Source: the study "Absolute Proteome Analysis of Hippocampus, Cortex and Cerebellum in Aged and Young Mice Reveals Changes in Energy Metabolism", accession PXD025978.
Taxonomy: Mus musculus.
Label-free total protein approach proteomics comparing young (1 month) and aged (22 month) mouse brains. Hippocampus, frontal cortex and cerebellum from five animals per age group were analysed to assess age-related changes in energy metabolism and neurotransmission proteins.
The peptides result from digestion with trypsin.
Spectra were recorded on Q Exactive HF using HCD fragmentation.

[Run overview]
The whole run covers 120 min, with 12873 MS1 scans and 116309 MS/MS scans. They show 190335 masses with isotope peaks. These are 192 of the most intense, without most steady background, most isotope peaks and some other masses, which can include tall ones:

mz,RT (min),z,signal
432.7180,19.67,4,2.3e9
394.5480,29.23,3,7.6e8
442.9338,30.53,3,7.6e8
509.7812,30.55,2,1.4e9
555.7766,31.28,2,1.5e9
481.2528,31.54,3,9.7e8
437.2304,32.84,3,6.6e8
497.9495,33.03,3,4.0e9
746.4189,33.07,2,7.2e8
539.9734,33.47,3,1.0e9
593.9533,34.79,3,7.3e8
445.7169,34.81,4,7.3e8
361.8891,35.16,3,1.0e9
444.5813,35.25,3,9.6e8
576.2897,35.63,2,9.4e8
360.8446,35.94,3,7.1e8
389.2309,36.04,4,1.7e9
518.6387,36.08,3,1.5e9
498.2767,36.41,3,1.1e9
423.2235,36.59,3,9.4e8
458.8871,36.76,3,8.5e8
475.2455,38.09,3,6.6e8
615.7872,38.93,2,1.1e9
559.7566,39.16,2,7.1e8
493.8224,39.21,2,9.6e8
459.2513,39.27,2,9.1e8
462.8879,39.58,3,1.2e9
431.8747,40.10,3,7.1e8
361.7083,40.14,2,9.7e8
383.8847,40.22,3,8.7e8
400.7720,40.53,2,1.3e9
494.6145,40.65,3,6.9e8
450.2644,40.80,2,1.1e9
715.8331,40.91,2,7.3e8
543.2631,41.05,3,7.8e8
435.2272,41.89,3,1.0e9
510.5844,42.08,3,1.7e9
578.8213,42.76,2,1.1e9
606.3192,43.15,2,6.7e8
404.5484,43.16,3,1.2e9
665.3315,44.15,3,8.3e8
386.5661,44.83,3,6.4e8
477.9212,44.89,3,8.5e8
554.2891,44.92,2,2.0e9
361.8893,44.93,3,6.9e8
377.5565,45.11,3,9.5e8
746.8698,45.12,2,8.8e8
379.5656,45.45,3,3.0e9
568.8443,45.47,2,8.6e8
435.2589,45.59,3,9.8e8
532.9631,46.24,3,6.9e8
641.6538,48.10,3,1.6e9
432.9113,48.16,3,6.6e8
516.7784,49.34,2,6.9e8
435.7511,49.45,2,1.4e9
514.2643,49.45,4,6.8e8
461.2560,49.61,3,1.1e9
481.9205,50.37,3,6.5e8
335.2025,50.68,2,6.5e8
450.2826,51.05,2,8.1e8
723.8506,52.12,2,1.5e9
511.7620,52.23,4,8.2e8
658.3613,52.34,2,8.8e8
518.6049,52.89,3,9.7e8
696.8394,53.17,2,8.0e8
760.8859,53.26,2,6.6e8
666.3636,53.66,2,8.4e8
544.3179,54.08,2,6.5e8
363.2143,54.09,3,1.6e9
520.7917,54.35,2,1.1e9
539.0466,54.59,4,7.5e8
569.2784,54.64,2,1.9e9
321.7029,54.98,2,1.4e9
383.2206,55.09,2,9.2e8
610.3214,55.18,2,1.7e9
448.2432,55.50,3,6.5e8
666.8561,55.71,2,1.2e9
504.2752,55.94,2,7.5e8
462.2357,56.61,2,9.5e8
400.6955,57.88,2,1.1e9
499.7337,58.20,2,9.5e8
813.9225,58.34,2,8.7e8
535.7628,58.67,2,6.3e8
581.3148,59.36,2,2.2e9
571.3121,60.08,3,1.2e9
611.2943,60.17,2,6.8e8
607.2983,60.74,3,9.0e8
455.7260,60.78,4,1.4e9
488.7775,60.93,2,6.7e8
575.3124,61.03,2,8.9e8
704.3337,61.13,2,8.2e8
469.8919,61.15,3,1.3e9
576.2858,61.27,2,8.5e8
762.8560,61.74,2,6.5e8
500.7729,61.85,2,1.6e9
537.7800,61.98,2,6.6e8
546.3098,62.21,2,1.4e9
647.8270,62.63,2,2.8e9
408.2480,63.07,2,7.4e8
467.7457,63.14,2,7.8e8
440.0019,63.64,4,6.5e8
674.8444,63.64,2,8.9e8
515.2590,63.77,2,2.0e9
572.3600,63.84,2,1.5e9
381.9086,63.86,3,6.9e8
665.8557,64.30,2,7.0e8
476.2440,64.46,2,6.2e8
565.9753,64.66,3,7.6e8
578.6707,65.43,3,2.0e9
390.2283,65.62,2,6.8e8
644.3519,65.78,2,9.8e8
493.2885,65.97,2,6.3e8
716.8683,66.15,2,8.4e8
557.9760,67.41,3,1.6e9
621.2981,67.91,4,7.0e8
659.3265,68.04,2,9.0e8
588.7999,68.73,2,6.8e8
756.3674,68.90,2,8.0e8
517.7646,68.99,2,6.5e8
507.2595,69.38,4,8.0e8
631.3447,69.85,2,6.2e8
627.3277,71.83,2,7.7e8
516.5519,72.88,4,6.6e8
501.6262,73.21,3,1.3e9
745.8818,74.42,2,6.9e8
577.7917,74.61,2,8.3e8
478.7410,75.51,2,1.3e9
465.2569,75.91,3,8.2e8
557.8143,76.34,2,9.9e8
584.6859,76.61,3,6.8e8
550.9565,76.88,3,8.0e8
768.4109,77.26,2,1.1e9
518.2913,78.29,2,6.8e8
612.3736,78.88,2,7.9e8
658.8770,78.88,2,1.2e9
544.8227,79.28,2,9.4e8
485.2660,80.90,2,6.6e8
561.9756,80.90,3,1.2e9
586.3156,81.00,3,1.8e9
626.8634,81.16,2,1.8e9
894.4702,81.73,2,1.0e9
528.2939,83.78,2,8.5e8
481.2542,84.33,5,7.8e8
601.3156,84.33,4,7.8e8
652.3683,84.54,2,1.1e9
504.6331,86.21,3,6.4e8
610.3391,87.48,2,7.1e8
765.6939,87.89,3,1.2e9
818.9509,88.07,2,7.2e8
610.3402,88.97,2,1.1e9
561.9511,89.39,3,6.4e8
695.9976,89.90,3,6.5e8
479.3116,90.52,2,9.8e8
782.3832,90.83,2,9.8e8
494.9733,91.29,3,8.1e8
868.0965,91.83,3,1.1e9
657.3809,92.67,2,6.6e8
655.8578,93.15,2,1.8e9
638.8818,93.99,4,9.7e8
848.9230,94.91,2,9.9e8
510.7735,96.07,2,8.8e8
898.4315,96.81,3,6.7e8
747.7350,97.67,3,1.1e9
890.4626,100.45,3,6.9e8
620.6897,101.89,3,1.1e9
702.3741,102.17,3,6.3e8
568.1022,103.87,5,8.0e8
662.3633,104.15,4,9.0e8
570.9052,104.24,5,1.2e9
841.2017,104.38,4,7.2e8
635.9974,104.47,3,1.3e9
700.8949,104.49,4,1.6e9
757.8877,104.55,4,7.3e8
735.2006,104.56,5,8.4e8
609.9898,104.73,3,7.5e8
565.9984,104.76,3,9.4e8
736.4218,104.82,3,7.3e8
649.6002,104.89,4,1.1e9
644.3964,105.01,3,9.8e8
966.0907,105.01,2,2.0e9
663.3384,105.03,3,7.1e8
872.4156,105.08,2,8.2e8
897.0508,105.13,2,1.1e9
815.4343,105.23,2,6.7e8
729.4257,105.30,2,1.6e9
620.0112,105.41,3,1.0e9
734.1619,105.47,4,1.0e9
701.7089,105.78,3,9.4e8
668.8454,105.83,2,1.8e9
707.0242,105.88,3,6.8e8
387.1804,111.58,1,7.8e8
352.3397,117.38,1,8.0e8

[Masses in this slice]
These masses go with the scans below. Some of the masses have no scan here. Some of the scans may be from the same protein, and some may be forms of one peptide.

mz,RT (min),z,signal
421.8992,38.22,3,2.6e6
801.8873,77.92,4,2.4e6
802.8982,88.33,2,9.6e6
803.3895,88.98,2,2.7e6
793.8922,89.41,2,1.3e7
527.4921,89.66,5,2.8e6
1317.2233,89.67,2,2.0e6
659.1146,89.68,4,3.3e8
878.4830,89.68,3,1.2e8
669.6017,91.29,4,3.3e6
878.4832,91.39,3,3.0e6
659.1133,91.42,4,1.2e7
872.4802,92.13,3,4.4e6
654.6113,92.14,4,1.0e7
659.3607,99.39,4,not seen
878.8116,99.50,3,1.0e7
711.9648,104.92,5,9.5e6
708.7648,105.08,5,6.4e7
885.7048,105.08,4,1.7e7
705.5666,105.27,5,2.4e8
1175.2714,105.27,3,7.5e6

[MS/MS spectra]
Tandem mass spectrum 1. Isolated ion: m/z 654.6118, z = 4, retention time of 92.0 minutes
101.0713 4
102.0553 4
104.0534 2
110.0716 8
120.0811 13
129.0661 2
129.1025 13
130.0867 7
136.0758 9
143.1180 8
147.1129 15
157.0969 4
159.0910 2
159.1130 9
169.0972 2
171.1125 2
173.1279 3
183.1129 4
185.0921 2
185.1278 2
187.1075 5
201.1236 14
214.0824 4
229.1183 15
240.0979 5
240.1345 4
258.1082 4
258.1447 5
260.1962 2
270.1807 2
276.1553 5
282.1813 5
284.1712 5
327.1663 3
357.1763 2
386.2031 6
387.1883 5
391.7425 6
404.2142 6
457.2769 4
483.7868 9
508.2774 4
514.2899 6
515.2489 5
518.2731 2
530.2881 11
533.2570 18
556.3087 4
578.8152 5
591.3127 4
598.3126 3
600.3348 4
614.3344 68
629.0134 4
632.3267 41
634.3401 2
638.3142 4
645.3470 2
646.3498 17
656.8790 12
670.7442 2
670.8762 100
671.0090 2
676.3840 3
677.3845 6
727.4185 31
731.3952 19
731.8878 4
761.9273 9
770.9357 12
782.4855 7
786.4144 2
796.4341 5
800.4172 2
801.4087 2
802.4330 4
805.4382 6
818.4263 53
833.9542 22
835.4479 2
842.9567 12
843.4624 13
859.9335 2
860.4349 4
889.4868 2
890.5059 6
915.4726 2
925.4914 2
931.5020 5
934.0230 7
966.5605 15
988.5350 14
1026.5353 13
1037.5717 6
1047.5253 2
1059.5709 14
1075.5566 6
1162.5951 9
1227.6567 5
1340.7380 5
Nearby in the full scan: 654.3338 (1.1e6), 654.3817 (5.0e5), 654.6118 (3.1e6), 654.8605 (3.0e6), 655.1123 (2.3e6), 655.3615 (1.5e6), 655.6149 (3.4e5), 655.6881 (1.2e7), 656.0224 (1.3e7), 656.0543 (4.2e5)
Suggested sequence: AVD[Dehydrated]HINSRIAPALISSGISVVEQEK [fair]; alternatively AVDHINS[Dehydrated]RIAPALISSGISVVEQEK [speculative]
The site of the modification is ambiguous.
Protein: Gamma-enolase (Eno2, P17183)
Fragment annotation (top candidate): 147.1129 y1; 276.1553 y2; 404.2142 y3; 533.2570 y4; 731.3952 y6; 818.4263 y7; 931.5020 y8; 1075.5566 y10; 1162.5951 y11; 171.1125 b2; 518.2731 b5; 988.5350 b9; 1059.5709 b10; 530.2881 b10^2; 578.8152 b11^2; 1227.6567 b12; 614.3344 b12^2; 1340.7380 b13; 670.8762 b13^2; 727.4185 b14^2; 770.9357 b15^2; 514.2899 b15^3; 842.9567 b17^2; 629.0134 b19^3; 129.1025 y1-H2O; 130.0867 y1-NH3; 258.1447 y2-H2O; 386.2031 y3-H2O; 387.1883 y3-NH3; 515.2489 y4-H2O; 800.4172 y7-H2O; 761.9273 b15-H2O^2; 805.4382 b16-H2O^2; 833.9542 b17-H2O^2; 890.5059 b18-H2O^2; 143.1180 a2; 240.1345 a3; 159.1130 SV-CO internal; 169.0972 AP internal; 173.1279 IS-CO internal; 183.1129 IS-H2O internal; 185.1278 IA internal; 187.1075 SV internal; 201.1236 IS internal; 229.1183 VE internal; 240.0979 EQ-H2O internal; 258.1082 EQ internal; 282.1813 IAP internal; 357.1763 VEQ internal; 101.0713 imm Q; 102.0553 imm E; 110.0716 imm H; 843.4624 b17^2 iso1

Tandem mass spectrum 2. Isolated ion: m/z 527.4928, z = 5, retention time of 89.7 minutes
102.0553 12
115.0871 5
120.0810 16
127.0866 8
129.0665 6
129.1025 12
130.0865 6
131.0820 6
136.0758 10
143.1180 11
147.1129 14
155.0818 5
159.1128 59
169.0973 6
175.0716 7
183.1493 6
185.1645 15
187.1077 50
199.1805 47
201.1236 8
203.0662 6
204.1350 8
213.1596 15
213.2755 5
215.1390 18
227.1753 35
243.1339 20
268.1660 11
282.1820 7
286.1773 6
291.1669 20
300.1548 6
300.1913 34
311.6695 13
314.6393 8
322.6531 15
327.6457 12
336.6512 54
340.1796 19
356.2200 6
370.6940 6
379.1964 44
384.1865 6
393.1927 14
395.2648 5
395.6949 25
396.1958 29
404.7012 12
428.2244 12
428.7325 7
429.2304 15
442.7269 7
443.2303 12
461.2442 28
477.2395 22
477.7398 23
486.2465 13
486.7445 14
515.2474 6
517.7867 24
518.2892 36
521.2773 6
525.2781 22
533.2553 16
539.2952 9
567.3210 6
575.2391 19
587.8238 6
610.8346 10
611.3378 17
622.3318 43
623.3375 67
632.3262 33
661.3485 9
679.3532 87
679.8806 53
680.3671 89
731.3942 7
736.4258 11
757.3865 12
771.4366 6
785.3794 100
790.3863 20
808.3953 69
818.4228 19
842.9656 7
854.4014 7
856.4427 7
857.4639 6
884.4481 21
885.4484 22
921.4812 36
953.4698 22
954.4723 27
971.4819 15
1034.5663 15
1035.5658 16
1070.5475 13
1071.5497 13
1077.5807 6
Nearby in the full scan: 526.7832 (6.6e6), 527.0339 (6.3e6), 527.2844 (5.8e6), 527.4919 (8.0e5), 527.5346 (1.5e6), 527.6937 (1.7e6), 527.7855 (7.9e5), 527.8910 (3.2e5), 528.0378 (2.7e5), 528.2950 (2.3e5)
Suggested sequence: AVDHINSRIAPALISSGISVVEQEK [good]
Protein: Gamma-enolase (Eno2, P17183)
Fragment annotation: 147.1129 y1; 533.2553 y4; 632.3262 y5; 731.3942 y6; 818.4228 y7; 1077.5807 b10; 539.2952 b10^2; 587.8238 b11^2; 623.3375 b12^2; 679.8806 b13^2; 736.4258 b14^2; 129.1025 y1-H2O; 130.0865 y1-NH3; 515.2474 y4-H2O; 771.4366 b15-NH3^2; 842.9656 b17-H2O^2; 143.1180 a2; 102.0553 imm E

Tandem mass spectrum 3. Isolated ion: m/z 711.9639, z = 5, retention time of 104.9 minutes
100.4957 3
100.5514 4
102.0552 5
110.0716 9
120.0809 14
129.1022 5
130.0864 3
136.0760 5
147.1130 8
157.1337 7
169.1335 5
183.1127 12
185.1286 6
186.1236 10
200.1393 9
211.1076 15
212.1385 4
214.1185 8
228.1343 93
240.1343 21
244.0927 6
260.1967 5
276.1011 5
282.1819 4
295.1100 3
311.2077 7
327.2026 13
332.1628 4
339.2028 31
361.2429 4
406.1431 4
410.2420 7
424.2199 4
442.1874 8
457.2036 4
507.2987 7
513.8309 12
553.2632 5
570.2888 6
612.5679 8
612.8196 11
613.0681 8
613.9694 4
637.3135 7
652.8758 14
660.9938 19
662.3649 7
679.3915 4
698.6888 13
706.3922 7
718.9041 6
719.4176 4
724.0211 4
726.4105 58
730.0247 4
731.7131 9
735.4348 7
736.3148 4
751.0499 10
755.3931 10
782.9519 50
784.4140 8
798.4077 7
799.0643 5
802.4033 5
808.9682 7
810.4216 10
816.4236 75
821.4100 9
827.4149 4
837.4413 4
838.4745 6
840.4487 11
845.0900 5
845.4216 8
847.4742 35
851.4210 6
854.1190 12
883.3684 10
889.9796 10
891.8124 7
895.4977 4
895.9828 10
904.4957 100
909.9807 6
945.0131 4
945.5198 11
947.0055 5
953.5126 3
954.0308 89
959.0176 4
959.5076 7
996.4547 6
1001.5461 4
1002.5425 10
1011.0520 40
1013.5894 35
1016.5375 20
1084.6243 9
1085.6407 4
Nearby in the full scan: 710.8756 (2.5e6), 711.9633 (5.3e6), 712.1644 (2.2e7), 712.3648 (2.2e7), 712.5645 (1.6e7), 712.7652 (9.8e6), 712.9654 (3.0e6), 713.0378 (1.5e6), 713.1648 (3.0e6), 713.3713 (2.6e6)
Suggested sequence: LAM[Oxidation]QEFM[Oxidation]ILPVGAESFRDAMRLGAEVYHTLK [good]
Protein: Gamma-enolase (Eno2, P17183)
Fragment annotation: 147.1130 y1; 260.1967 y2; 361.2429 y3; 751.0499 y20^3; 816.4236 y22^3; 854.1190 y23^3; 891.8124 y24^3; 185.1286 b2; 332.1628 b3; 883.3684 b7; 996.4547 b8; 129.1022 y1-H2O; 130.0864 y1-NH3; 157.1337 a2; 102.0552 imm E; 110.0716 imm H; 120.0809 imm F; 136.0760 imm Y

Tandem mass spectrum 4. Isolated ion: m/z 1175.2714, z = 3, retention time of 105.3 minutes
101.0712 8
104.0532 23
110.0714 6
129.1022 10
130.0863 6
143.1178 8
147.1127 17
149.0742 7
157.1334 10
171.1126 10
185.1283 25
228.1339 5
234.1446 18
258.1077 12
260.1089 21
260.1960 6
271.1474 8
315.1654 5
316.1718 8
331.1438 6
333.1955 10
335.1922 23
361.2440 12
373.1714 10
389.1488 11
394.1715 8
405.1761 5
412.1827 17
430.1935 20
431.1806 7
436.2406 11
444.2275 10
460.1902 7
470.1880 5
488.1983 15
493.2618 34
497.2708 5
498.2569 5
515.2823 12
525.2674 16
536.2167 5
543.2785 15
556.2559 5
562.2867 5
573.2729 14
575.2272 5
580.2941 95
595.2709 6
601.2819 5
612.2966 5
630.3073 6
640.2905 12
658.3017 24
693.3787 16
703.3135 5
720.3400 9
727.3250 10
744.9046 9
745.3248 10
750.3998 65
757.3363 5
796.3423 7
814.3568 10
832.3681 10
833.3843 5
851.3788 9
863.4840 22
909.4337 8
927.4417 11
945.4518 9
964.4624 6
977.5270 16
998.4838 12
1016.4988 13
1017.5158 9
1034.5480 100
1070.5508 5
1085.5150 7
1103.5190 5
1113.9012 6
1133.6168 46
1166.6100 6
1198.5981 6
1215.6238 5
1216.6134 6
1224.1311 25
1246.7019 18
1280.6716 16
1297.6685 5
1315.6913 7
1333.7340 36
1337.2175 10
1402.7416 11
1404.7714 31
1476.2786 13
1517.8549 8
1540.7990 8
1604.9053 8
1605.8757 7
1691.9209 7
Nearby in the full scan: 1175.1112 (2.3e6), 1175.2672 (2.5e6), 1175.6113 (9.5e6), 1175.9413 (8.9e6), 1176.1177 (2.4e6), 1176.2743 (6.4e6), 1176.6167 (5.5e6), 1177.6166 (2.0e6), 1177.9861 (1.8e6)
Against scan 3, this peptide measures about 31.99 Da lighter. Recurring here: scan 3's b2, y1, y2 and y3. Shifted by that mass: that scan's b7 to 851.3788, b8 to 964.4624.
Suggested sequence: LAMQEFMILPVGAESFRDAMRLGAEVYHTLK [good]
Protein: Gamma-enolase (Eno2, P17183)
Fragment annotation: 147.1127 y1; 260.1960 y2; 361.2440 y3; 744.9046 y13^2; 1224.1311 y22^2; 1280.6716 y23^2; 1337.2175 y24^2; 1402.7416 y25^2; 1476.2786 y26^2; 1540.7990 y27^2; 1113.9012 y29^3; 185.1283 b2; 316.1718 b3; 444.2275 b4; 573.2729 b5; 720.3400 b6; 851.3788 b7; 964.4624 b8; 129.1022 y1-H2O; 130.0863 y1-NH3; 436.2406 y7-H2O^2; 1166.6100 y21-H2O^2; 1215.6238 y22-NH3^2; 703.3135 b6-NH3; 833.3843 b7-H2O; 157.1334 a2; 228.1339 VGA internal; 258.1077 GAE internal; 331.1438 AMQ internal; 389.1488 MQE internal; 405.1761 QEF internal; 460.1902 AMQE internal; 536.2167 MQEF internal; 101.0712 imm Q; 104.0532 imm M; 110.0714 imm H

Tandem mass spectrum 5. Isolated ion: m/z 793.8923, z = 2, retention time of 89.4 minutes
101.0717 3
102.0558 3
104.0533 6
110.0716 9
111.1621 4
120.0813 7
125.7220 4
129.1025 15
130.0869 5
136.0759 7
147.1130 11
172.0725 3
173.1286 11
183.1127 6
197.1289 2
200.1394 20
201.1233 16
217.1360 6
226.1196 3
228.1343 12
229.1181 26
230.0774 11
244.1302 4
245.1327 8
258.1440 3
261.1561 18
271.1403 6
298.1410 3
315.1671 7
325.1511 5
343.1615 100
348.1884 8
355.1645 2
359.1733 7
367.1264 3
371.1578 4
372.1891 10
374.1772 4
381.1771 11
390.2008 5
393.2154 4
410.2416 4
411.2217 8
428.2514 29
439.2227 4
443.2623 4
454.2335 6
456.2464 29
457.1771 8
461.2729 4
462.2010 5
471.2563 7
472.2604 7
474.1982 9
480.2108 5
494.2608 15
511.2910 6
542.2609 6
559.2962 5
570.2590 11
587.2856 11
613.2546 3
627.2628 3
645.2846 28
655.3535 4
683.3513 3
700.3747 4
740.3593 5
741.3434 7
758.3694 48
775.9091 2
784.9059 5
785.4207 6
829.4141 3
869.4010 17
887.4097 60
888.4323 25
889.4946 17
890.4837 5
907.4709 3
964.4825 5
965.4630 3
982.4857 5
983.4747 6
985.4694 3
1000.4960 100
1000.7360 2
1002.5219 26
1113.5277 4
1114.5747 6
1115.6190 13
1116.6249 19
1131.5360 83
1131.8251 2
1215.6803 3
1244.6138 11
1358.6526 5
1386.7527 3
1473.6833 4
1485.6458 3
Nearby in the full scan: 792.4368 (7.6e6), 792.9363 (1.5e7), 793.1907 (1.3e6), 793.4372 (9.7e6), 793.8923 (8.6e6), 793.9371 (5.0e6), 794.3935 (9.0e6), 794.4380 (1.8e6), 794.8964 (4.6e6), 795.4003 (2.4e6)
Suggested sequence: LDNLMLELD[Dehydrated]GTENK [tentative]; alternatively LDNLMLELDGT[Dehydrated]ENK [speculative]; alternatively LDNLMLELDGTE[Dehydrated]NK [speculative]
The site of the modification is ambiguous.
Protein: Gamma-enolase (Eno2, P17183)
Fragment annotation (top candidate): 147.1130 y1; 261.1561 y2; 390.2008 y3; 645.2846 y6; 758.3694 y7; 887.4097 y8; 1000.4960 y9; 1131.5360 y10; 1244.6138 y11; 1358.6526 y12; 1473.6833 y13; 229.1181 b2; 343.1615 b3; 456.2464 b4; 587.2856 b5; 700.3747 b6; 829.4141 b7; 129.1025 y1-H2O; 130.0869 y1-NH3; 244.1302 y2-NH3; 372.1891 y3-H2O; 740.3593 y7-H2O; 741.3434 y7-NH3; 869.4010 y8-H2O; 982.4857 y9-H2O; 983.4747 y9-NH3; 1113.5277 y10-H2O; 325.1511 b3-H2O; 439.2227 b4-NH3; 570.2590 b5-NH3; 201.1233 a2; 315.1671 a3; 428.2514 a4; 200.1394 NL-CO internal; 217.1360 LM-CO internal; 228.1343 NL internal; 230.0774 DN internal; 245.1327 LM internal; 359.1733 NLM internal; 374.1772 MLE internal; 472.2604 NLML internal; 102.0558 imm E; 104.0533 imm M

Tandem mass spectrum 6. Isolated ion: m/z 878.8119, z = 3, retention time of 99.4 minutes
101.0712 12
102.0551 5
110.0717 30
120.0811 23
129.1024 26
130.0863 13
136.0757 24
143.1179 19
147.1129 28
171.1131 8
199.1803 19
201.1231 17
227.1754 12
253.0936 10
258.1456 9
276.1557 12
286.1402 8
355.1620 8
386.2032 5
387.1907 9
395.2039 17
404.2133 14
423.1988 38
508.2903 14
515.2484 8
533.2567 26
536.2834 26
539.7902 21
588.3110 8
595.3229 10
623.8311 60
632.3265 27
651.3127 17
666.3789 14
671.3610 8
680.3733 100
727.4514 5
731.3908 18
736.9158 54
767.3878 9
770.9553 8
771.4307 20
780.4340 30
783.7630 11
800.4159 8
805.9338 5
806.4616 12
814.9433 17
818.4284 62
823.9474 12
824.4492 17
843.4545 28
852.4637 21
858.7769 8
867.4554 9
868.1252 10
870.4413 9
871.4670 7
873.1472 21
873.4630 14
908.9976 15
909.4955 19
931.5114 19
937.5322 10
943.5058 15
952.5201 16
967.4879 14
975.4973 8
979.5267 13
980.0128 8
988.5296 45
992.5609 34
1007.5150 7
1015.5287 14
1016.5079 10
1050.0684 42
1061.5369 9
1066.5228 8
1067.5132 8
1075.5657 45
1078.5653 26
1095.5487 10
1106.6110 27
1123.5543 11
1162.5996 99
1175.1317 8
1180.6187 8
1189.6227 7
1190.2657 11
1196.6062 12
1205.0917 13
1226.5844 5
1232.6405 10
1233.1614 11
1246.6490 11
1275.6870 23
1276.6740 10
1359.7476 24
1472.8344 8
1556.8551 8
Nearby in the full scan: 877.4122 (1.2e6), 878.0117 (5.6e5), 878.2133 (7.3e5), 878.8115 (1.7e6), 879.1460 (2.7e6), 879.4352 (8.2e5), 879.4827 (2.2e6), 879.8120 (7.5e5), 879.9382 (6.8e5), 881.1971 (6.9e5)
Compared with scan 2, the neutral mass is about 0.99 Da heavier. The peaks in common include that scan's y1, y4, y5, y6 and y7. Shifted by that mass, divided by the ion's charge: that scan's b10 to 1078.5653, b10^2 to 539.7902, b11^2 to 588.3110, b12^2 to 623.8311, b13^2 to 680.3733.
Suggested sequence: AVDHIN[Deamidated]SRIAPALISSGISVVEQEK [firm]
Protein: Gamma-enolase (Eno2, P17183)
Fragment annotation: 147.1129 y1; 276.1557 y2; 404.2133 y3; 533.2567 y4; 632.3265 y5; 731.3908 y6; 818.4284 y7; 931.5114 y8; 988.5296 y9; 1075.5657 y10; 1162.5996 y11; 1275.6870 y12; 1556.8551 y15; 992.5609 y19^2; 1050.0684 y20^2; 1106.6110 y21^2; 1175.1317 y22^2; 783.7630 y22^3; 1232.6405 y23^2; 171.1131 b2; 286.1402 b3; 423.1988 b4; 536.2834 b5; 651.3127 b6; 1007.5150 b9; 1078.5653 b10; 539.7902 b10^2; 588.3110 b11^2; 1246.6490 b12; 623.8311 b12^2; 1359.7476 b13; 680.3733 b13^2; 1472.8344 b14; 736.9158 b14^2; 780.4340 b15^2; 823.9474 b16^2; 852.4637 b17^2; 908.9976 b18^2; 952.5201 b19^2; 129.1024 y1-H2O; 130.0863 y1-NH3; 386.2032 y3-H2O; 387.1907 y3-NH3; 515.2484 y4-H2O; 800.4159 y7-H2O; 805.9338 y16-NH3^2; 1061.5369 b10-NH3; 671.3610 b13-H2O^2; 771.4307 b15-H2O^2; 814.9433 b16-H2O^2; 843.4545 b17-H2O^2; 943.5058 b19-H2O^2; 143.1179 a2; 258.1456 a3; 395.2039 a4; 508.2903 a5; 979.5267 a9; 873.1472 parent-NH3^3; 199.1803 LI-CO internal; 201.1231 IS internal; 227.1754 LI internal; 253.0936 DH internal; 101.0712 imm Q; 102.0551 imm E; 110.0717 imm H; 824.4492 b16^2 iso1; 909.4955 b18^2 iso1

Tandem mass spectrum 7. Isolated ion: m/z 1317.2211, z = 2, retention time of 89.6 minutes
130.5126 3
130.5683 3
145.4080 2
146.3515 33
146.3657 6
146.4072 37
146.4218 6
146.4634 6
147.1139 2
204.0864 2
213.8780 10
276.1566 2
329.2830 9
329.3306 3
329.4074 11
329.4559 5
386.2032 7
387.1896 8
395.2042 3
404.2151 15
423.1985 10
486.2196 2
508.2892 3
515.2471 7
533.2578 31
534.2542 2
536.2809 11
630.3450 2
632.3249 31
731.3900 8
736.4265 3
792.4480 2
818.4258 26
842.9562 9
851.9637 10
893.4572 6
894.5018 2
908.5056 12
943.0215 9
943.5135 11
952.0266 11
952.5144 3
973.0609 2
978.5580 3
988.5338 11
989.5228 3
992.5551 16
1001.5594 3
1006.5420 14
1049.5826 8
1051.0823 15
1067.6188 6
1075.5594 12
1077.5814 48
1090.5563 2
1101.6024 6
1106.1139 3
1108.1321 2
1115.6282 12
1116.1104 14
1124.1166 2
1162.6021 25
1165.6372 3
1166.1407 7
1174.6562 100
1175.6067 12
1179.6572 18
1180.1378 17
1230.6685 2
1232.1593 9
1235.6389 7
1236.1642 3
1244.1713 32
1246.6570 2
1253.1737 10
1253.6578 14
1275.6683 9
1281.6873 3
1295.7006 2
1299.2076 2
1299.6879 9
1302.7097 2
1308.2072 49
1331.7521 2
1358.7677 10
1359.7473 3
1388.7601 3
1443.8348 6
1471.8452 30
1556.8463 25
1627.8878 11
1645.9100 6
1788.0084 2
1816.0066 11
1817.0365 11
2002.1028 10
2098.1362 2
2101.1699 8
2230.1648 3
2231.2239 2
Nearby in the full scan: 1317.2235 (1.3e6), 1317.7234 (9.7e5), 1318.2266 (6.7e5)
Same neutral mass as scan 2, at another charge and at about the same time. The peaks in common include scan 2's b10, b14^2, y1, y4, y5, y6 and y7.
Suggested sequence: AVDHINSRIAPALISSGISVVEQEK [firm]
Protein: Gamma-enolase (Eno2, P17183)
Fragment annotation: 147.1139 y1; 276.1566 y2; 404.2151 y3; 533.2578 y4; 632.3249 y5; 731.3900 y6; 818.4258 y7; 988.5338 y9; 1075.5594 y10; 1162.6021 y11; 1275.6683 y12; 1388.7601 y13; 1556.8463 y15; 1627.8878 y16; 992.5551 y19^2; 2098.1362 y20; 1049.5826 y20^2; 1106.1139 y21^2; 1174.6562 y22^2; 1232.1593 y23^2; 1281.6873 y24^2; 423.1985 b4; 536.2809 b5; 893.4572 b8; 1006.5420 b9; 1077.5814 b10; 1358.7677 b13; 1471.8452 b14; 736.4265 b14^2; 1645.9100 b16; 851.9637 b17^2; 1816.0066 b18; 908.5056 b18^2; 952.0266 b19^2; 2002.1028 b20; 1001.5594 b20^2; 2101.1699 b21; 1051.0823 b21^2; 1115.6282 b22^2; 1179.6572 b23^2; 1244.1713 b24^2; 386.2032 y3-H2O; 387.1896 y3-NH3; 515.2471 y4-H2O; 1165.6372 y22-H2O^2; 1166.1407 y22-NH3^2; 989.5228 b9-NH3; 842.9562 b17-H2O^2; 943.0215 b19-H2O^2; 943.5135 b19-NH3^2; 1235.6389 b24-NH3^2; 395.2042 a4; 508.2892 a5; 1443.8348 a14; 1788.0084 a18; 1308.2072 parent-H2O^2; 486.2196 VEQE internal

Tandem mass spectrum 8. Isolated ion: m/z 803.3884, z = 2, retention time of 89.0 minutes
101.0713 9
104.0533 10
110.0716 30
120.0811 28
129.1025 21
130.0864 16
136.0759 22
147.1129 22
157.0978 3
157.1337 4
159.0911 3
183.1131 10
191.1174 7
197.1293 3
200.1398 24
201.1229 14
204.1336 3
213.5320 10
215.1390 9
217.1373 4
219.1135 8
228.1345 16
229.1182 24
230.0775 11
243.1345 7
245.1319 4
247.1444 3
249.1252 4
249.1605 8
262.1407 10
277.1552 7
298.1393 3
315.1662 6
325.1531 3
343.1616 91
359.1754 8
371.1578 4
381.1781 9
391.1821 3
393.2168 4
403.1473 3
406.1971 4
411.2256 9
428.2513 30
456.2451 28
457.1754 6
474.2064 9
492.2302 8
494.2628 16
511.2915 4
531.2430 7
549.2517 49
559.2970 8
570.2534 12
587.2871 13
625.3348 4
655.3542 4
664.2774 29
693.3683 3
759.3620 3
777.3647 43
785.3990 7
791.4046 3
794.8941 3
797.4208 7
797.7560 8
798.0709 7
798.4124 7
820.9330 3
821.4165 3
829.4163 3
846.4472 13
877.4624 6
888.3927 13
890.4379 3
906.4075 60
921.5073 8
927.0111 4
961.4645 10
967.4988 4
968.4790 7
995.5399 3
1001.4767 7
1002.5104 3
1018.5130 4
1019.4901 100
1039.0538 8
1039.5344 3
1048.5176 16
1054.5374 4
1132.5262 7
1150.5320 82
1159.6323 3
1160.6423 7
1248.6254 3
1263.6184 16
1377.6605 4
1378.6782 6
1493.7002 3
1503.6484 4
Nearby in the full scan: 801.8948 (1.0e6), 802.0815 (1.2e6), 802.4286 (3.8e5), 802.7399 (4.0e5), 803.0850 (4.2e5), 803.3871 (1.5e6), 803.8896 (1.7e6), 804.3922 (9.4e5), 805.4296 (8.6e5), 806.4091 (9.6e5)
Suggested sequence: LDNLMLELDGTEN[Deamidated]K [firm]
Protein: Gamma-enolase (Eno2, P17183)
Fragment annotation: 147.1129 y1; 262.1407 y2; 391.1821 y3; 492.2302 y4; 549.2517 y5; 664.2774 y6; 777.3647 y7; 906.4075 y8; 1019.4901 y9; 1150.5320 y10; 1263.6184 y11; 1377.6605 y12; 229.1182 b2; 343.1616 b3; 456.2451 b4; 587.2871 b5; 829.4163 b7; 129.1025 y1-H2O; 130.0864 y1-NH3; 531.2430 y5-H2O; 888.3927 y8-H2O; 1001.4767 y9-H2O; 1132.5262 y10-H2O; 325.1531 b3-H2O; 570.2534 b5-NH3; 201.1229 a2; 315.1662 a3; 428.2513 a4; 200.1398 NL-CO internal; 215.1390 LE-CO internal; 217.1373 LM-CO internal; 228.1345 NL internal; 230.0775 DN internal; 243.1345 LE internal; 245.1319 LM internal; 359.1754 NLM internal; 403.1473 DGTE internal; 104.0533 imm M

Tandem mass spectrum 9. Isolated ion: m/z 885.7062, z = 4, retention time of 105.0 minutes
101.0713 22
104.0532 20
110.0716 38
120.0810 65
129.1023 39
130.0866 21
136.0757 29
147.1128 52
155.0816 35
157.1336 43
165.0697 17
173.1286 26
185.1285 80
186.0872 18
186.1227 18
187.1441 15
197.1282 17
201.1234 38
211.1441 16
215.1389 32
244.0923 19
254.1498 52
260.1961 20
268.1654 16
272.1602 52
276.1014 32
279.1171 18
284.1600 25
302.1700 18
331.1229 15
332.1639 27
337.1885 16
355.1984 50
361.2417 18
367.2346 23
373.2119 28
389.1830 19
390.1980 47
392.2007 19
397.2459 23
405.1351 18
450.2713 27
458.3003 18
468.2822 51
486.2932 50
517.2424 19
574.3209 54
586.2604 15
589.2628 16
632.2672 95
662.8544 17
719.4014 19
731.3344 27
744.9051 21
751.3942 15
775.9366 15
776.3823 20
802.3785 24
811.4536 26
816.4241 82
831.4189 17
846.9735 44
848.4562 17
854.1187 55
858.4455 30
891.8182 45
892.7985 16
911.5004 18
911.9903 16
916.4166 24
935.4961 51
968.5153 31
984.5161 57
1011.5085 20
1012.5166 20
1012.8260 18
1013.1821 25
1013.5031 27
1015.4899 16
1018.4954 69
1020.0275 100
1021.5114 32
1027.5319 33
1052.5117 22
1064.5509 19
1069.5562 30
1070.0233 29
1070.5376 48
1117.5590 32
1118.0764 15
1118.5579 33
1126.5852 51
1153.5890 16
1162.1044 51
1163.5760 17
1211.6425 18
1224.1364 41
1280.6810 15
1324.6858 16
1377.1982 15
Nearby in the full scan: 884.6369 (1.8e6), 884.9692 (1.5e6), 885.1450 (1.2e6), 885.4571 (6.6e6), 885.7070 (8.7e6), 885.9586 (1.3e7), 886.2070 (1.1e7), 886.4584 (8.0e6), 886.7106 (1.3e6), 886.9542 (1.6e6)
Relative to scan 3, the neutral mass is about 15.99 Da lighter. Recurring here: that scan's b2, b3, y1, y2, y3, y22^3, y23^3 and y24^3.
Suggested sequence: LAM[Oxidation]QEFMILPVGAESFRDAMRLGAEVYHTLK [good]
Protein: Gamma-enolase (Eno2, P17183)
Fragment annotation: 147.1128 y1; 260.1961 y2; 361.2417 y3; 254.1498 y6^3; 744.9051 y13^2; 1224.1364 y22^2; 816.4241 y22^3; 1280.6810 y23^2; 854.1187 y23^3; 891.8182 y24^3; 935.4961 y25^3; 984.5161 y26^3; 1027.5319 y27^3; 185.1285 b2; 332.1639 b3; 589.2628 b5; 129.1023 y1-H2O; 130.0866 y1-NH3; 1117.5590 y20-NH3^2; 268.1654 b3-CH4SO; 157.1336 a2; 367.2346 LPVG internal; 392.2007 FMI internal; 101.0713 imm Q; 104.0532 imm M; 110.0716 imm H; 120.0810 imm F; 136.0757 imm Y

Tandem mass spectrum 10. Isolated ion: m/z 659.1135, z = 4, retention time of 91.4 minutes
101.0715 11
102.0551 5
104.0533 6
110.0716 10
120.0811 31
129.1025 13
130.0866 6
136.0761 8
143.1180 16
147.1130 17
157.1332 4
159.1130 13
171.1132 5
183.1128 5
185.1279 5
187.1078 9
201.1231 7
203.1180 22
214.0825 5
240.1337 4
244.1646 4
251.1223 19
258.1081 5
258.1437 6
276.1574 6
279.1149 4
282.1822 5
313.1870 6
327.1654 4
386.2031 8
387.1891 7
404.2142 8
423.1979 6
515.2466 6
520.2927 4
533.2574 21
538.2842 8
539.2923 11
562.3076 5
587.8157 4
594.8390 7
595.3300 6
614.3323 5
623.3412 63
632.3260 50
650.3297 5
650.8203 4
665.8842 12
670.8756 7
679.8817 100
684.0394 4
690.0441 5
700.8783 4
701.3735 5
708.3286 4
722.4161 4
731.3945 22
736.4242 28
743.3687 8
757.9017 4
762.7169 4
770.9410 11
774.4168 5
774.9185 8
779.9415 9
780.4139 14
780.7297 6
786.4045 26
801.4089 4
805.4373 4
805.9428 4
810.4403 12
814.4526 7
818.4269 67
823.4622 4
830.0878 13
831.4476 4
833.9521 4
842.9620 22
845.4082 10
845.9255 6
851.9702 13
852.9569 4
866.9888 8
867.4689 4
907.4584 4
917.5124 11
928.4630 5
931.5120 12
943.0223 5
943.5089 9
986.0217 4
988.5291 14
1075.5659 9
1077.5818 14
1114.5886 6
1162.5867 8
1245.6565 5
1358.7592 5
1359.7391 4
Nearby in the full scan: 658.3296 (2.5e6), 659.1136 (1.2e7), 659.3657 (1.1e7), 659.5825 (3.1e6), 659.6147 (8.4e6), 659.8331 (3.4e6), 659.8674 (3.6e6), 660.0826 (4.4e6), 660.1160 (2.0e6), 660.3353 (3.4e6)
The same neutral mass as scan 2, at another charge, but 2 min later. Recurring here: scan 2's b12^2, b13^2, b14^2, y1, y4, y5, y6 and y7.
Suggested sequence: AVDHINSRIAPALISSGISVVEQEK [firm]
Protein: Gamma-enolase (Eno2, P17183)
Fragment annotation: 147.1130 y1; 276.1574 y2; 404.2142 y3; 533.2574 y4; 632.3260 y5; 731.3945 y6; 818.4269 y7; 931.5120 y8; 988.5291 y9; 1075.5659 y10; 538.2842 y10^2; 1162.5867 y11; 814.4526 y16^2; 171.1132 b2; 423.1979 b4; 650.3297 b6; 1077.5818 b10; 539.2923 b10^2; 587.8157 b11^2; 1245.6565 b12; 623.3412 b12^2; 1358.7592 b13; 679.8817 b13^2; 736.4242 b14^2; 779.9415 b15^2; 520.2927 b15^3; 823.4622 b16^2; 851.9702 b17^2; 129.1025 y1-H2O; 130.0866 y1-NH3; 386.2031 y3-H2O; 387.1891 y3-NH3; 515.2466 y4-H2O; 801.4089 y7-NH3; 805.4373 y16-H2O^2; 805.9428 y16-NH3^2; 614.3323 b12-H2O^2; 670.8756 b13-H2O^2; 770.9410 b15-H2O^2; 842.9620 b17-H2O^2; 943.0223 b19-H2O^2; 943.5089 b19-NH3^2; 143.1180 a2; 258.1437 a3; 157.1332 IA-CO internal; 159.1130 SV-CO internal; 183.1128 IS-H2O internal; 185.1279 IA internal; 187.1078 SV internal; 201.1231 IS internal; 240.1337 APA internal; 258.1081 EQ internal; 282.1822 IAP internal; 101.0715 imm Q; 102.0551 imm E; 110.0716 imm H

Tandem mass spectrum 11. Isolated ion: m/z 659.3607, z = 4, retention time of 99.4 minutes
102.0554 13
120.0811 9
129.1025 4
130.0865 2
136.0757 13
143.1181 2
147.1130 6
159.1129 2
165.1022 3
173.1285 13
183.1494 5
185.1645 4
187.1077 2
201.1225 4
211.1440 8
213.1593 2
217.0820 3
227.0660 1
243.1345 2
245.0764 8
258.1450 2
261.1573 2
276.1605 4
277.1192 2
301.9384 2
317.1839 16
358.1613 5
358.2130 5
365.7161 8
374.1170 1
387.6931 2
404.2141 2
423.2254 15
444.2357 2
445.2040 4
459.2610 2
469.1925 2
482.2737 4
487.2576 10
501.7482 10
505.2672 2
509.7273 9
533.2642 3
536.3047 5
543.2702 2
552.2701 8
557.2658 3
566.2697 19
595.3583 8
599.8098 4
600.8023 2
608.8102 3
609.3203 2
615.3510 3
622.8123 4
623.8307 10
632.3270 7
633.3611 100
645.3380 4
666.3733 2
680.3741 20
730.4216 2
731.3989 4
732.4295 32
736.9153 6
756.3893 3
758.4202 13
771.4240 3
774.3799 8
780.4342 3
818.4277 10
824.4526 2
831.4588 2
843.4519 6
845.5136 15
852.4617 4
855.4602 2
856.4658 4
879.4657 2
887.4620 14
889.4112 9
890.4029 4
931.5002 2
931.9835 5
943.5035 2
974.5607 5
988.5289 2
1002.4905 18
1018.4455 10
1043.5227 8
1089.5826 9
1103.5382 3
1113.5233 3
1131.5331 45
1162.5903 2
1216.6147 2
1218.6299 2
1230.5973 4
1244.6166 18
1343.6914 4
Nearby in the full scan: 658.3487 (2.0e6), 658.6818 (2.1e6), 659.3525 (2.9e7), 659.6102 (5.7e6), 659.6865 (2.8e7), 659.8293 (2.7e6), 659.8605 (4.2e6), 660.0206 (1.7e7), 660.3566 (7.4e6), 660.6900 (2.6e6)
Same neutral mass as scan 6, in a different charge state and at about the same time. Recurring here: scan 6's y3, y4, y5, y6, y7, y8, y9 and y11.
Suggested sequence: AVDHIN[Deamidated]SRIAPALISSGISVVEQEK [fair]
Protein: Gamma-enolase (Eno2, P17183), if the peptide is right
Fragment annotation: 147.1130 y1; 276.1605 y2; 404.2141 y3; 533.2642 y4; 632.3270 y5; 731.3989 y6; 818.4277 y7; 931.5002 y8; 988.5289 y9; 1162.5903 y11; 623.8307 b12^2; 680.3741 b13^2; 736.9153 b14^2; 780.4342 b15^2; 852.4617 b17^2; 129.1025 y1-H2O; 130.0865 y1-NH3; 771.4240 b15-H2O^2; 843.4519 b17-H2O^2; 943.5035 b19-H2O^2; 143.1181 a2; 258.1450 a3; 102.0554 imm E

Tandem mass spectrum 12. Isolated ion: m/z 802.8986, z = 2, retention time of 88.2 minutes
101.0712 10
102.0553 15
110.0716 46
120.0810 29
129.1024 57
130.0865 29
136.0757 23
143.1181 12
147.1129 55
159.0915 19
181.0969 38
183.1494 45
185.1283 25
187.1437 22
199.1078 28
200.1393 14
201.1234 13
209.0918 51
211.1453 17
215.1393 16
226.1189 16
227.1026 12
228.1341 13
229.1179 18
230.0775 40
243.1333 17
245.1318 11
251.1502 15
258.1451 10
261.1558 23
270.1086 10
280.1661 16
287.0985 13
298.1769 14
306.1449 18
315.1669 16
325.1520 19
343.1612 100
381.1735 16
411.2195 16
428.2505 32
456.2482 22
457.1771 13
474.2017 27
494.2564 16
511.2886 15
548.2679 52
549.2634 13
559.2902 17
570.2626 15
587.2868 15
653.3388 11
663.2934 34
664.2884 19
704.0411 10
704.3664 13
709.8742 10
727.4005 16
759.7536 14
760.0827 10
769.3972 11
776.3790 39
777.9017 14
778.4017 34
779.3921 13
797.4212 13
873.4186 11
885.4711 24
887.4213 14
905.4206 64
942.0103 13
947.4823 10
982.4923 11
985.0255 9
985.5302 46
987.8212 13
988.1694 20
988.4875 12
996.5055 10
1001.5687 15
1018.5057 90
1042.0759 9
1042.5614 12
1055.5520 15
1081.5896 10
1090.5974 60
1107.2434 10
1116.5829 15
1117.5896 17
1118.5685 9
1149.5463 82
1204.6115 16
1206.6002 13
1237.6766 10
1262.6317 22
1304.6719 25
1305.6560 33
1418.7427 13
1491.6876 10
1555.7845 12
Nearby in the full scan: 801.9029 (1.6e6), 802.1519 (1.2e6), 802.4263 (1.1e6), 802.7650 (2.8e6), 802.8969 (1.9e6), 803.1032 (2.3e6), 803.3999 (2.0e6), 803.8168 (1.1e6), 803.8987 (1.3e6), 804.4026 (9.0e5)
Compared with scan 8, this peptide measures about 0.98 Da lighter. Shared peaks include that scan's b2, b3, b4, b5 and y1. Shifted by that mass: scan 8's y2 to 261.1558, y5 to 548.2679, y6 to 663.2934, y7 to 776.3790, y8 to 905.4206.
Suggested sequence: LDNLMLELDGTENK [firm]
Protein: Gamma-enolase (Eno2, P17183)
Fragment annotation: 147.1129 y1; 261.1558 y2; 548.2679 y5; 663.2934 y6; 776.3790 y7; 905.4206 y8; 1018.5057 y9; 1149.5463 y10; 1262.6317 y11; 1491.6876 y13; 229.1179 b2; 343.1612 b3; 456.2482 b4; 587.2868 b5; 129.1024 y1-H2O; 130.0865 y1-NH3; 325.1520 b3-H2O; 570.2626 b5-NH3; 201.1234 a2; 315.1669 a3; 428.2505 a4; 559.2902 a5; 474.2017 DNLM internal; 102.0553 imm E

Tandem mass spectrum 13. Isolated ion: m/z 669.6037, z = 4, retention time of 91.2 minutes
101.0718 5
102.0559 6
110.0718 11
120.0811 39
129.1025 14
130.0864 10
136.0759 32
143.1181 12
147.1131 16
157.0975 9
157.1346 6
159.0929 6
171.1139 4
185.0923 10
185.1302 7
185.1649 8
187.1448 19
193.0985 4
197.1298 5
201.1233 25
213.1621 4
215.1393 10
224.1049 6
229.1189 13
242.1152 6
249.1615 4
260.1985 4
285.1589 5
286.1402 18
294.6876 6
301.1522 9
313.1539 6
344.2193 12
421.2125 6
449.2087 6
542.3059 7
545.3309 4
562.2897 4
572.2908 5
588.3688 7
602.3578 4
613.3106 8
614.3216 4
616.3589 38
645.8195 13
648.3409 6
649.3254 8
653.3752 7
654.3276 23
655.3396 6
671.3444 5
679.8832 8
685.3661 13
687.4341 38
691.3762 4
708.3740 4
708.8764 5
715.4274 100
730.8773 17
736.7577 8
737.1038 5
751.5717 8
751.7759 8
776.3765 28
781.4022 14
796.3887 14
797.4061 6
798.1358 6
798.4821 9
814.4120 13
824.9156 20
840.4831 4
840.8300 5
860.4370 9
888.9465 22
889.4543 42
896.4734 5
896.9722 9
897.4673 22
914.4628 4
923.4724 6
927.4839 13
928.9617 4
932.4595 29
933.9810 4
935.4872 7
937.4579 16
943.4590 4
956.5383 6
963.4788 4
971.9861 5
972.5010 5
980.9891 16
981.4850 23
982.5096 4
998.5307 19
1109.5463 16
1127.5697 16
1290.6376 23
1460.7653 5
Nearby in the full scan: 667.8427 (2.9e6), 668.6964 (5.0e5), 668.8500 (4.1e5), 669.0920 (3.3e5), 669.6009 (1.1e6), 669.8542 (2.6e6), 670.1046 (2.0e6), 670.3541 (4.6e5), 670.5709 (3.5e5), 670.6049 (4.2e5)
Suggested sequence: GLFRAAVPSGASTGIYEALELRDGD[Dehydrated]K [tentative]; alternatively GLFRAAVPSGASTGIYEALELRD[Dehydrated]GDK [speculative]
The site of the modification is ambiguous.
Protein: Gamma-enolase (Eno2, P17183)
Fragment annotation (top candidate): 147.1131 y1; 301.1522 y3; 685.3661 y6; 814.4120 y7; 927.4839 y8; 998.5307 y9; 1127.5697 y10; 1290.6376 y11; 645.8195 y11^2; 730.8773 y13^2; 781.4022 y14^2; 824.9156 y15^2; 860.4370 y16^2; 888.9465 y17^2; 932.4595 y18^2; 980.9891 y19^2; 654.3276 y19^3; 171.1139 b2; 616.3589 b6; 715.4274 b7; 956.5383 b10; 129.1025 y1-H2O; 130.0864 y1-NH3; 796.3887 y7-H2O; 971.9861 y19-H2O^2; 143.1181 a2; 588.3688 a6; 687.4341 a7; 157.0975 PS-CO internal; 157.1346 AL-CO internal; 185.0923 PS internal; 185.1302 AL internal; 197.1298 VP internal; 224.1049 PSG-H2O internal; 242.1152 PSG internal; 313.1539 PSGA internal; 102.0559 imm E; 120.0811 imm F; 136.0759 imm Y; 889.4543 y17^2 iso1; 981.4850 y19^2 iso1

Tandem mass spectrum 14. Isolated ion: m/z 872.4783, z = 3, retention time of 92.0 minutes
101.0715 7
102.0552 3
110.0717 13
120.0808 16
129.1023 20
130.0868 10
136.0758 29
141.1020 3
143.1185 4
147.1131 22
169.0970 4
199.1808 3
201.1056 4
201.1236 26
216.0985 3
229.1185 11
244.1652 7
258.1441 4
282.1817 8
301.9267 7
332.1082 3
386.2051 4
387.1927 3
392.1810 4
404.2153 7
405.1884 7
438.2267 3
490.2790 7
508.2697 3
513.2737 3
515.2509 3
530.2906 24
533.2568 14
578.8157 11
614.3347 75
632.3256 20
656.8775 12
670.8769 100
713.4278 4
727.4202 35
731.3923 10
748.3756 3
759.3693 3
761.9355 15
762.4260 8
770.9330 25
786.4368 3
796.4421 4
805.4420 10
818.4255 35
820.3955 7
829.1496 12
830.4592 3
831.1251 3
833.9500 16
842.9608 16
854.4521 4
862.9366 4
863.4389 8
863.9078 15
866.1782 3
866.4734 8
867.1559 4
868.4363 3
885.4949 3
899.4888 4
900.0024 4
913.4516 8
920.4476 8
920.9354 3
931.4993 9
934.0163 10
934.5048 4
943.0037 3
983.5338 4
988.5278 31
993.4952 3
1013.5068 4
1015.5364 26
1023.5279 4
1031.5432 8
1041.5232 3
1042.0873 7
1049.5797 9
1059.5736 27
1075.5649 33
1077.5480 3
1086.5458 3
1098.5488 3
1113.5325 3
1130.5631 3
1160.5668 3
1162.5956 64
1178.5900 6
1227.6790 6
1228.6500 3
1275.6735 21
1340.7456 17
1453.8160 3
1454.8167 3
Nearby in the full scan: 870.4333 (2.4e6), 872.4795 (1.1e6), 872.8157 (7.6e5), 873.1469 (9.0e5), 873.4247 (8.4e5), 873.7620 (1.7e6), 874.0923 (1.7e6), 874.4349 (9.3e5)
Compared with scan 10, the neutral mass is about 18.01 Da lighter. Shared peaks include scan 10's y1, y3, y4, y6, y7, y8, y10 and y11. Moved by the same mass, divided by the ion's charge: that scan's b4 to 405.1884, b10 to 1059.5736, b10^2 to 530.2906, b11^2 to 578.8157, b12^2 to 614.3347.
Suggested sequence: AVD[Dehydrated]HINSRIAPALISSGISVVEQEK [good]
Protein: Gamma-enolase (Eno2, P17183)
Fragment annotation: 147.1131 y1; 404.2153 y3; 533.2568 y4; 731.3923 y6; 818.4255 y7; 931.4993 y8; 1075.5649 y10; 1162.5956 y11; 1275.6735 y12; 1049.5797 y20^2; 405.1884 b4; 438.2267 b8^2; 988.5278 b9; 1059.5736 b10; 530.2906 b10^2; 578.8157 b11^2; 614.3347 b12^2; 1340.7456 b13; 670.8769 b13^2; 1453.8160 b14; 727.4202 b14^2; 770.9330 b15^2; 842.9608 b17^2; 1042.0873 b21^2; 129.1023 y1-H2O; 130.0868 y1-NH3; 258.1441 y2-H2O; 386.2051 y3-H2O; 387.1927 y3-NH3; 515.2509 y4-H2O; 761.9355 b15-H2O^2; 762.4260 b15-NH3^2; 805.4420 b16-H2O^2; 833.9500 b17-H2O^2; 934.0163 b19-H2O^2; 934.5048 b19-NH3^2; 143.1185 a2; 866.4734 parent-H2O^3; 141.1020 AP-CO internal; 169.0970 AP internal; 201.1236 IS internal; 229.1185 VE internal; 282.1817 IAP internal; 101.0715 imm Q; 102.0552 imm E; 110.0717 imm H; 1454.8167 b14 iso1

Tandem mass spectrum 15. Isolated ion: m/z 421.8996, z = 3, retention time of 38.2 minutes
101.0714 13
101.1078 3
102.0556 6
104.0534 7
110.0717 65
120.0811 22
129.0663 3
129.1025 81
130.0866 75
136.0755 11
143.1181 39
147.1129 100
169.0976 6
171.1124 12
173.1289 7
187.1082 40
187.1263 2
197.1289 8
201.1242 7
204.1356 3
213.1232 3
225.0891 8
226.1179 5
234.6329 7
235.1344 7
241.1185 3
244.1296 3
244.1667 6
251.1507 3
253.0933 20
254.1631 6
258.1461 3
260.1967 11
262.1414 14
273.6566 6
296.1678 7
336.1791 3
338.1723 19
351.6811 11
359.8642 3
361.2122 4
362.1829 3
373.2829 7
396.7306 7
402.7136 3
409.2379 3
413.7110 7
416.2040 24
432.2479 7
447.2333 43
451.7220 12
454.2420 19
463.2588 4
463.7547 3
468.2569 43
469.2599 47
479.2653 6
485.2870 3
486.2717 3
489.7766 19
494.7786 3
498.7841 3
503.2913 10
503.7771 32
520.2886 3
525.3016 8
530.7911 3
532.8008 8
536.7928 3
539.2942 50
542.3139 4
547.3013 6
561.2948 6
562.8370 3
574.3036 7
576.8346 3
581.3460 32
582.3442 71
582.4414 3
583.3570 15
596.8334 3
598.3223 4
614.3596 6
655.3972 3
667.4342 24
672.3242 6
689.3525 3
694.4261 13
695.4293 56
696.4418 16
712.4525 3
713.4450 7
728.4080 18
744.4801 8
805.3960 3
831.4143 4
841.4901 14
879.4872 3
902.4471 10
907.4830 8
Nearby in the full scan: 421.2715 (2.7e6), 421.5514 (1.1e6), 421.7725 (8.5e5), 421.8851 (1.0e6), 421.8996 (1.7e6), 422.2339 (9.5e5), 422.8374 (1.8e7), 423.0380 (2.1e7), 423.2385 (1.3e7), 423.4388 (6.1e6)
Suggested sequence: AVDHINSRIAPA [firm]
Protein: Gamma-enolase (Eno2, P17183)
Fragment annotation: 187.1082 y2; 258.1461 y3; 614.3596 y6; 728.4080 y7; 841.4901 y8; 489.7766 y9^2; 547.3013 y10^2; 596.8334 y11^2; 171.1124 b2; 447.2333 b8^2; 503.7771 b9^2; 539.2942 b10^2; 169.0976 y2-H2O; 494.7786 b9-H2O^2; 143.1181 a2; 110.0717 imm H

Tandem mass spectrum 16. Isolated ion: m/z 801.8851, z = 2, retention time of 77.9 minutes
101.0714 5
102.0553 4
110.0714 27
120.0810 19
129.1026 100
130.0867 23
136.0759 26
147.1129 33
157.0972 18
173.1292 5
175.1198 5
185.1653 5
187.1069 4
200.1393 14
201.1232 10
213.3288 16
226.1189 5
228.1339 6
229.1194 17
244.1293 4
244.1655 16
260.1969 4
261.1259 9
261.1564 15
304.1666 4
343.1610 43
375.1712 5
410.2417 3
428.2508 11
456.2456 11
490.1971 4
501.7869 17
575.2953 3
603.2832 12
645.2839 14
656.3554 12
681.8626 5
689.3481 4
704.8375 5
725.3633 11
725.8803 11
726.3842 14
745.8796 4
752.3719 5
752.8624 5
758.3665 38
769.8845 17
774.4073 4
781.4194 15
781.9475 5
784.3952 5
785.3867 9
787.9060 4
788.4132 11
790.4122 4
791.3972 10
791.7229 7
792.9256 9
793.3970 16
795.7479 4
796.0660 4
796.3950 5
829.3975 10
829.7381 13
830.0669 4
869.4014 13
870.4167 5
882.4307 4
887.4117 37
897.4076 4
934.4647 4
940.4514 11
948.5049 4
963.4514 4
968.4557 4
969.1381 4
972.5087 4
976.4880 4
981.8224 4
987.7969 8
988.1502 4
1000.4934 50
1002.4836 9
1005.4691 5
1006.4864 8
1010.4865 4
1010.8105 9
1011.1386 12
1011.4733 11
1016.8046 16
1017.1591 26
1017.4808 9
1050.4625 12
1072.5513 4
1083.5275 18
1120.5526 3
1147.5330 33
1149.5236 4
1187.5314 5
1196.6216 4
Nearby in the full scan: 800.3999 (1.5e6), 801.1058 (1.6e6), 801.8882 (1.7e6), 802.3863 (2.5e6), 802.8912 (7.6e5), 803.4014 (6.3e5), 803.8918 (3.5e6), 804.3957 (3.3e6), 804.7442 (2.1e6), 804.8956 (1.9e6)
Suggested sequence: LDNLM[Oxidation]LELD[Dehydrated]GTENK [tentative]; alternatively LDNLM[Oxidation]LELDGT[Dehydrated]ENK [speculative]; alternatively LDNLM[Oxidation]LELDGTE[Dehydrated]NK [speculative]
The site of the modification is ambiguous.
Protein: Gamma-enolase (Eno2, P17183)
Fragment annotation (top candidate): 147.1129 y1; 261.1564 y2; 645.2839 y6; 758.3665 y7; 887.4117 y8; 1000.4934 y9; 1147.5330 y10; 229.1194 b2; 343.1610 b3; 456.2456 b4; 603.2832 b5; 129.1026 y1-H2O; 130.0867 y1-NH3; 244.1293 y2-NH3; 869.4014 y8-H2O; 1083.5275 y10-CH4SO; 1196.6216 y11-CH4SO; 201.1232 a2; 428.2508 a4; 769.8845 parent-CH4SO^2; 375.1712 NLM[Oxidation] internal; 490.1971 DNLM[Oxidation] internal; 102.0553 imm E

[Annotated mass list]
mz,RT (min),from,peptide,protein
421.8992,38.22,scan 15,AVDHINSRIAPA,Eno2
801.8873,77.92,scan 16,LDNLM[Oxidation]LELD[Dehydrated]GTENK (site uncertain),Eno2
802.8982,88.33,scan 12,LDNLMLELDGTENK,Eno2
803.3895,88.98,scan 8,LDNLMLELDGTEN[Deamidated]K,Eno2
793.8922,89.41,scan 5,LDNLMLELD[Dehydrated]GTENK (site uncertain),Eno2
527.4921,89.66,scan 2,AVDHINSRIAPALISSGISVVEQEK,Eno2
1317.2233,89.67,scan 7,AVDHINSRIAPALISSGISVVEQEK,Eno2
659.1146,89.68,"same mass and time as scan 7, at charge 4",AVDHINSRIAPALISSGISVVEQEK,Eno2
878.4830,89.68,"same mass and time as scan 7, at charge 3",AVDHINSRIAPALISSGISVVEQEK,Eno2
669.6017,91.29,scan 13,GLFRAAVPSGASTGIYEALELRDGD[Dehydrated]K (site uncertain),Eno2
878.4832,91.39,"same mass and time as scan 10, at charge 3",AVDHINSRIAPALISSGISVVEQEK,Eno2
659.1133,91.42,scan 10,AVDHINSRIAPALISSGISVVEQEK,Eno2
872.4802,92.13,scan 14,AVD[Dehydrated]HINSRIAPALISSGISVVEQEK,Eno2
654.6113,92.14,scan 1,AVD[Dehydrated]HINSRIAPALISSGISVVEQEK (site uncertain),Eno2
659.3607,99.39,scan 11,AVDHIN[Deamidated]SRIAPALISSGISVVEQEK (uncertain),"Eno2, if the peptide is right"
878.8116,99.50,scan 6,AVDHIN[Deamidated]SRIAPALISSGISVVEQEK,Eno2
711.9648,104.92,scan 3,LAM[Oxidation]QEFM[Oxidation]ILPVGAESFRDAMRLGAEVYHTLK,Eno2
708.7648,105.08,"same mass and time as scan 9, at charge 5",LAM[Oxidation]QEFMILPVGAESFRDAMRLGAEVYHTLK,Eno2
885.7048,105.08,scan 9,LAM[Oxidation]QEFMILPVGAESFRDAMRLGAEVYHTLK,Eno2
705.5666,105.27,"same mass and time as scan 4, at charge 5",LAMQEFMILPVGAESFRDAMRLGAEVYHTLK,Eno2
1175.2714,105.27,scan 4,LAMQEFMILPVGAESFRDAMRLGAEVYHTLK,Eno2

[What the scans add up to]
- Scans 1, 2, 3, 4, 5, 6, 7, 8, 9, 10, 12, 13, 14, 15 and 16: 5 peptides of Gamma-enolase (Eno2, P17183). These scans cover residues 29-54, 65-103 and 163-193 of its 434 residues. Scan 11 may belong here too.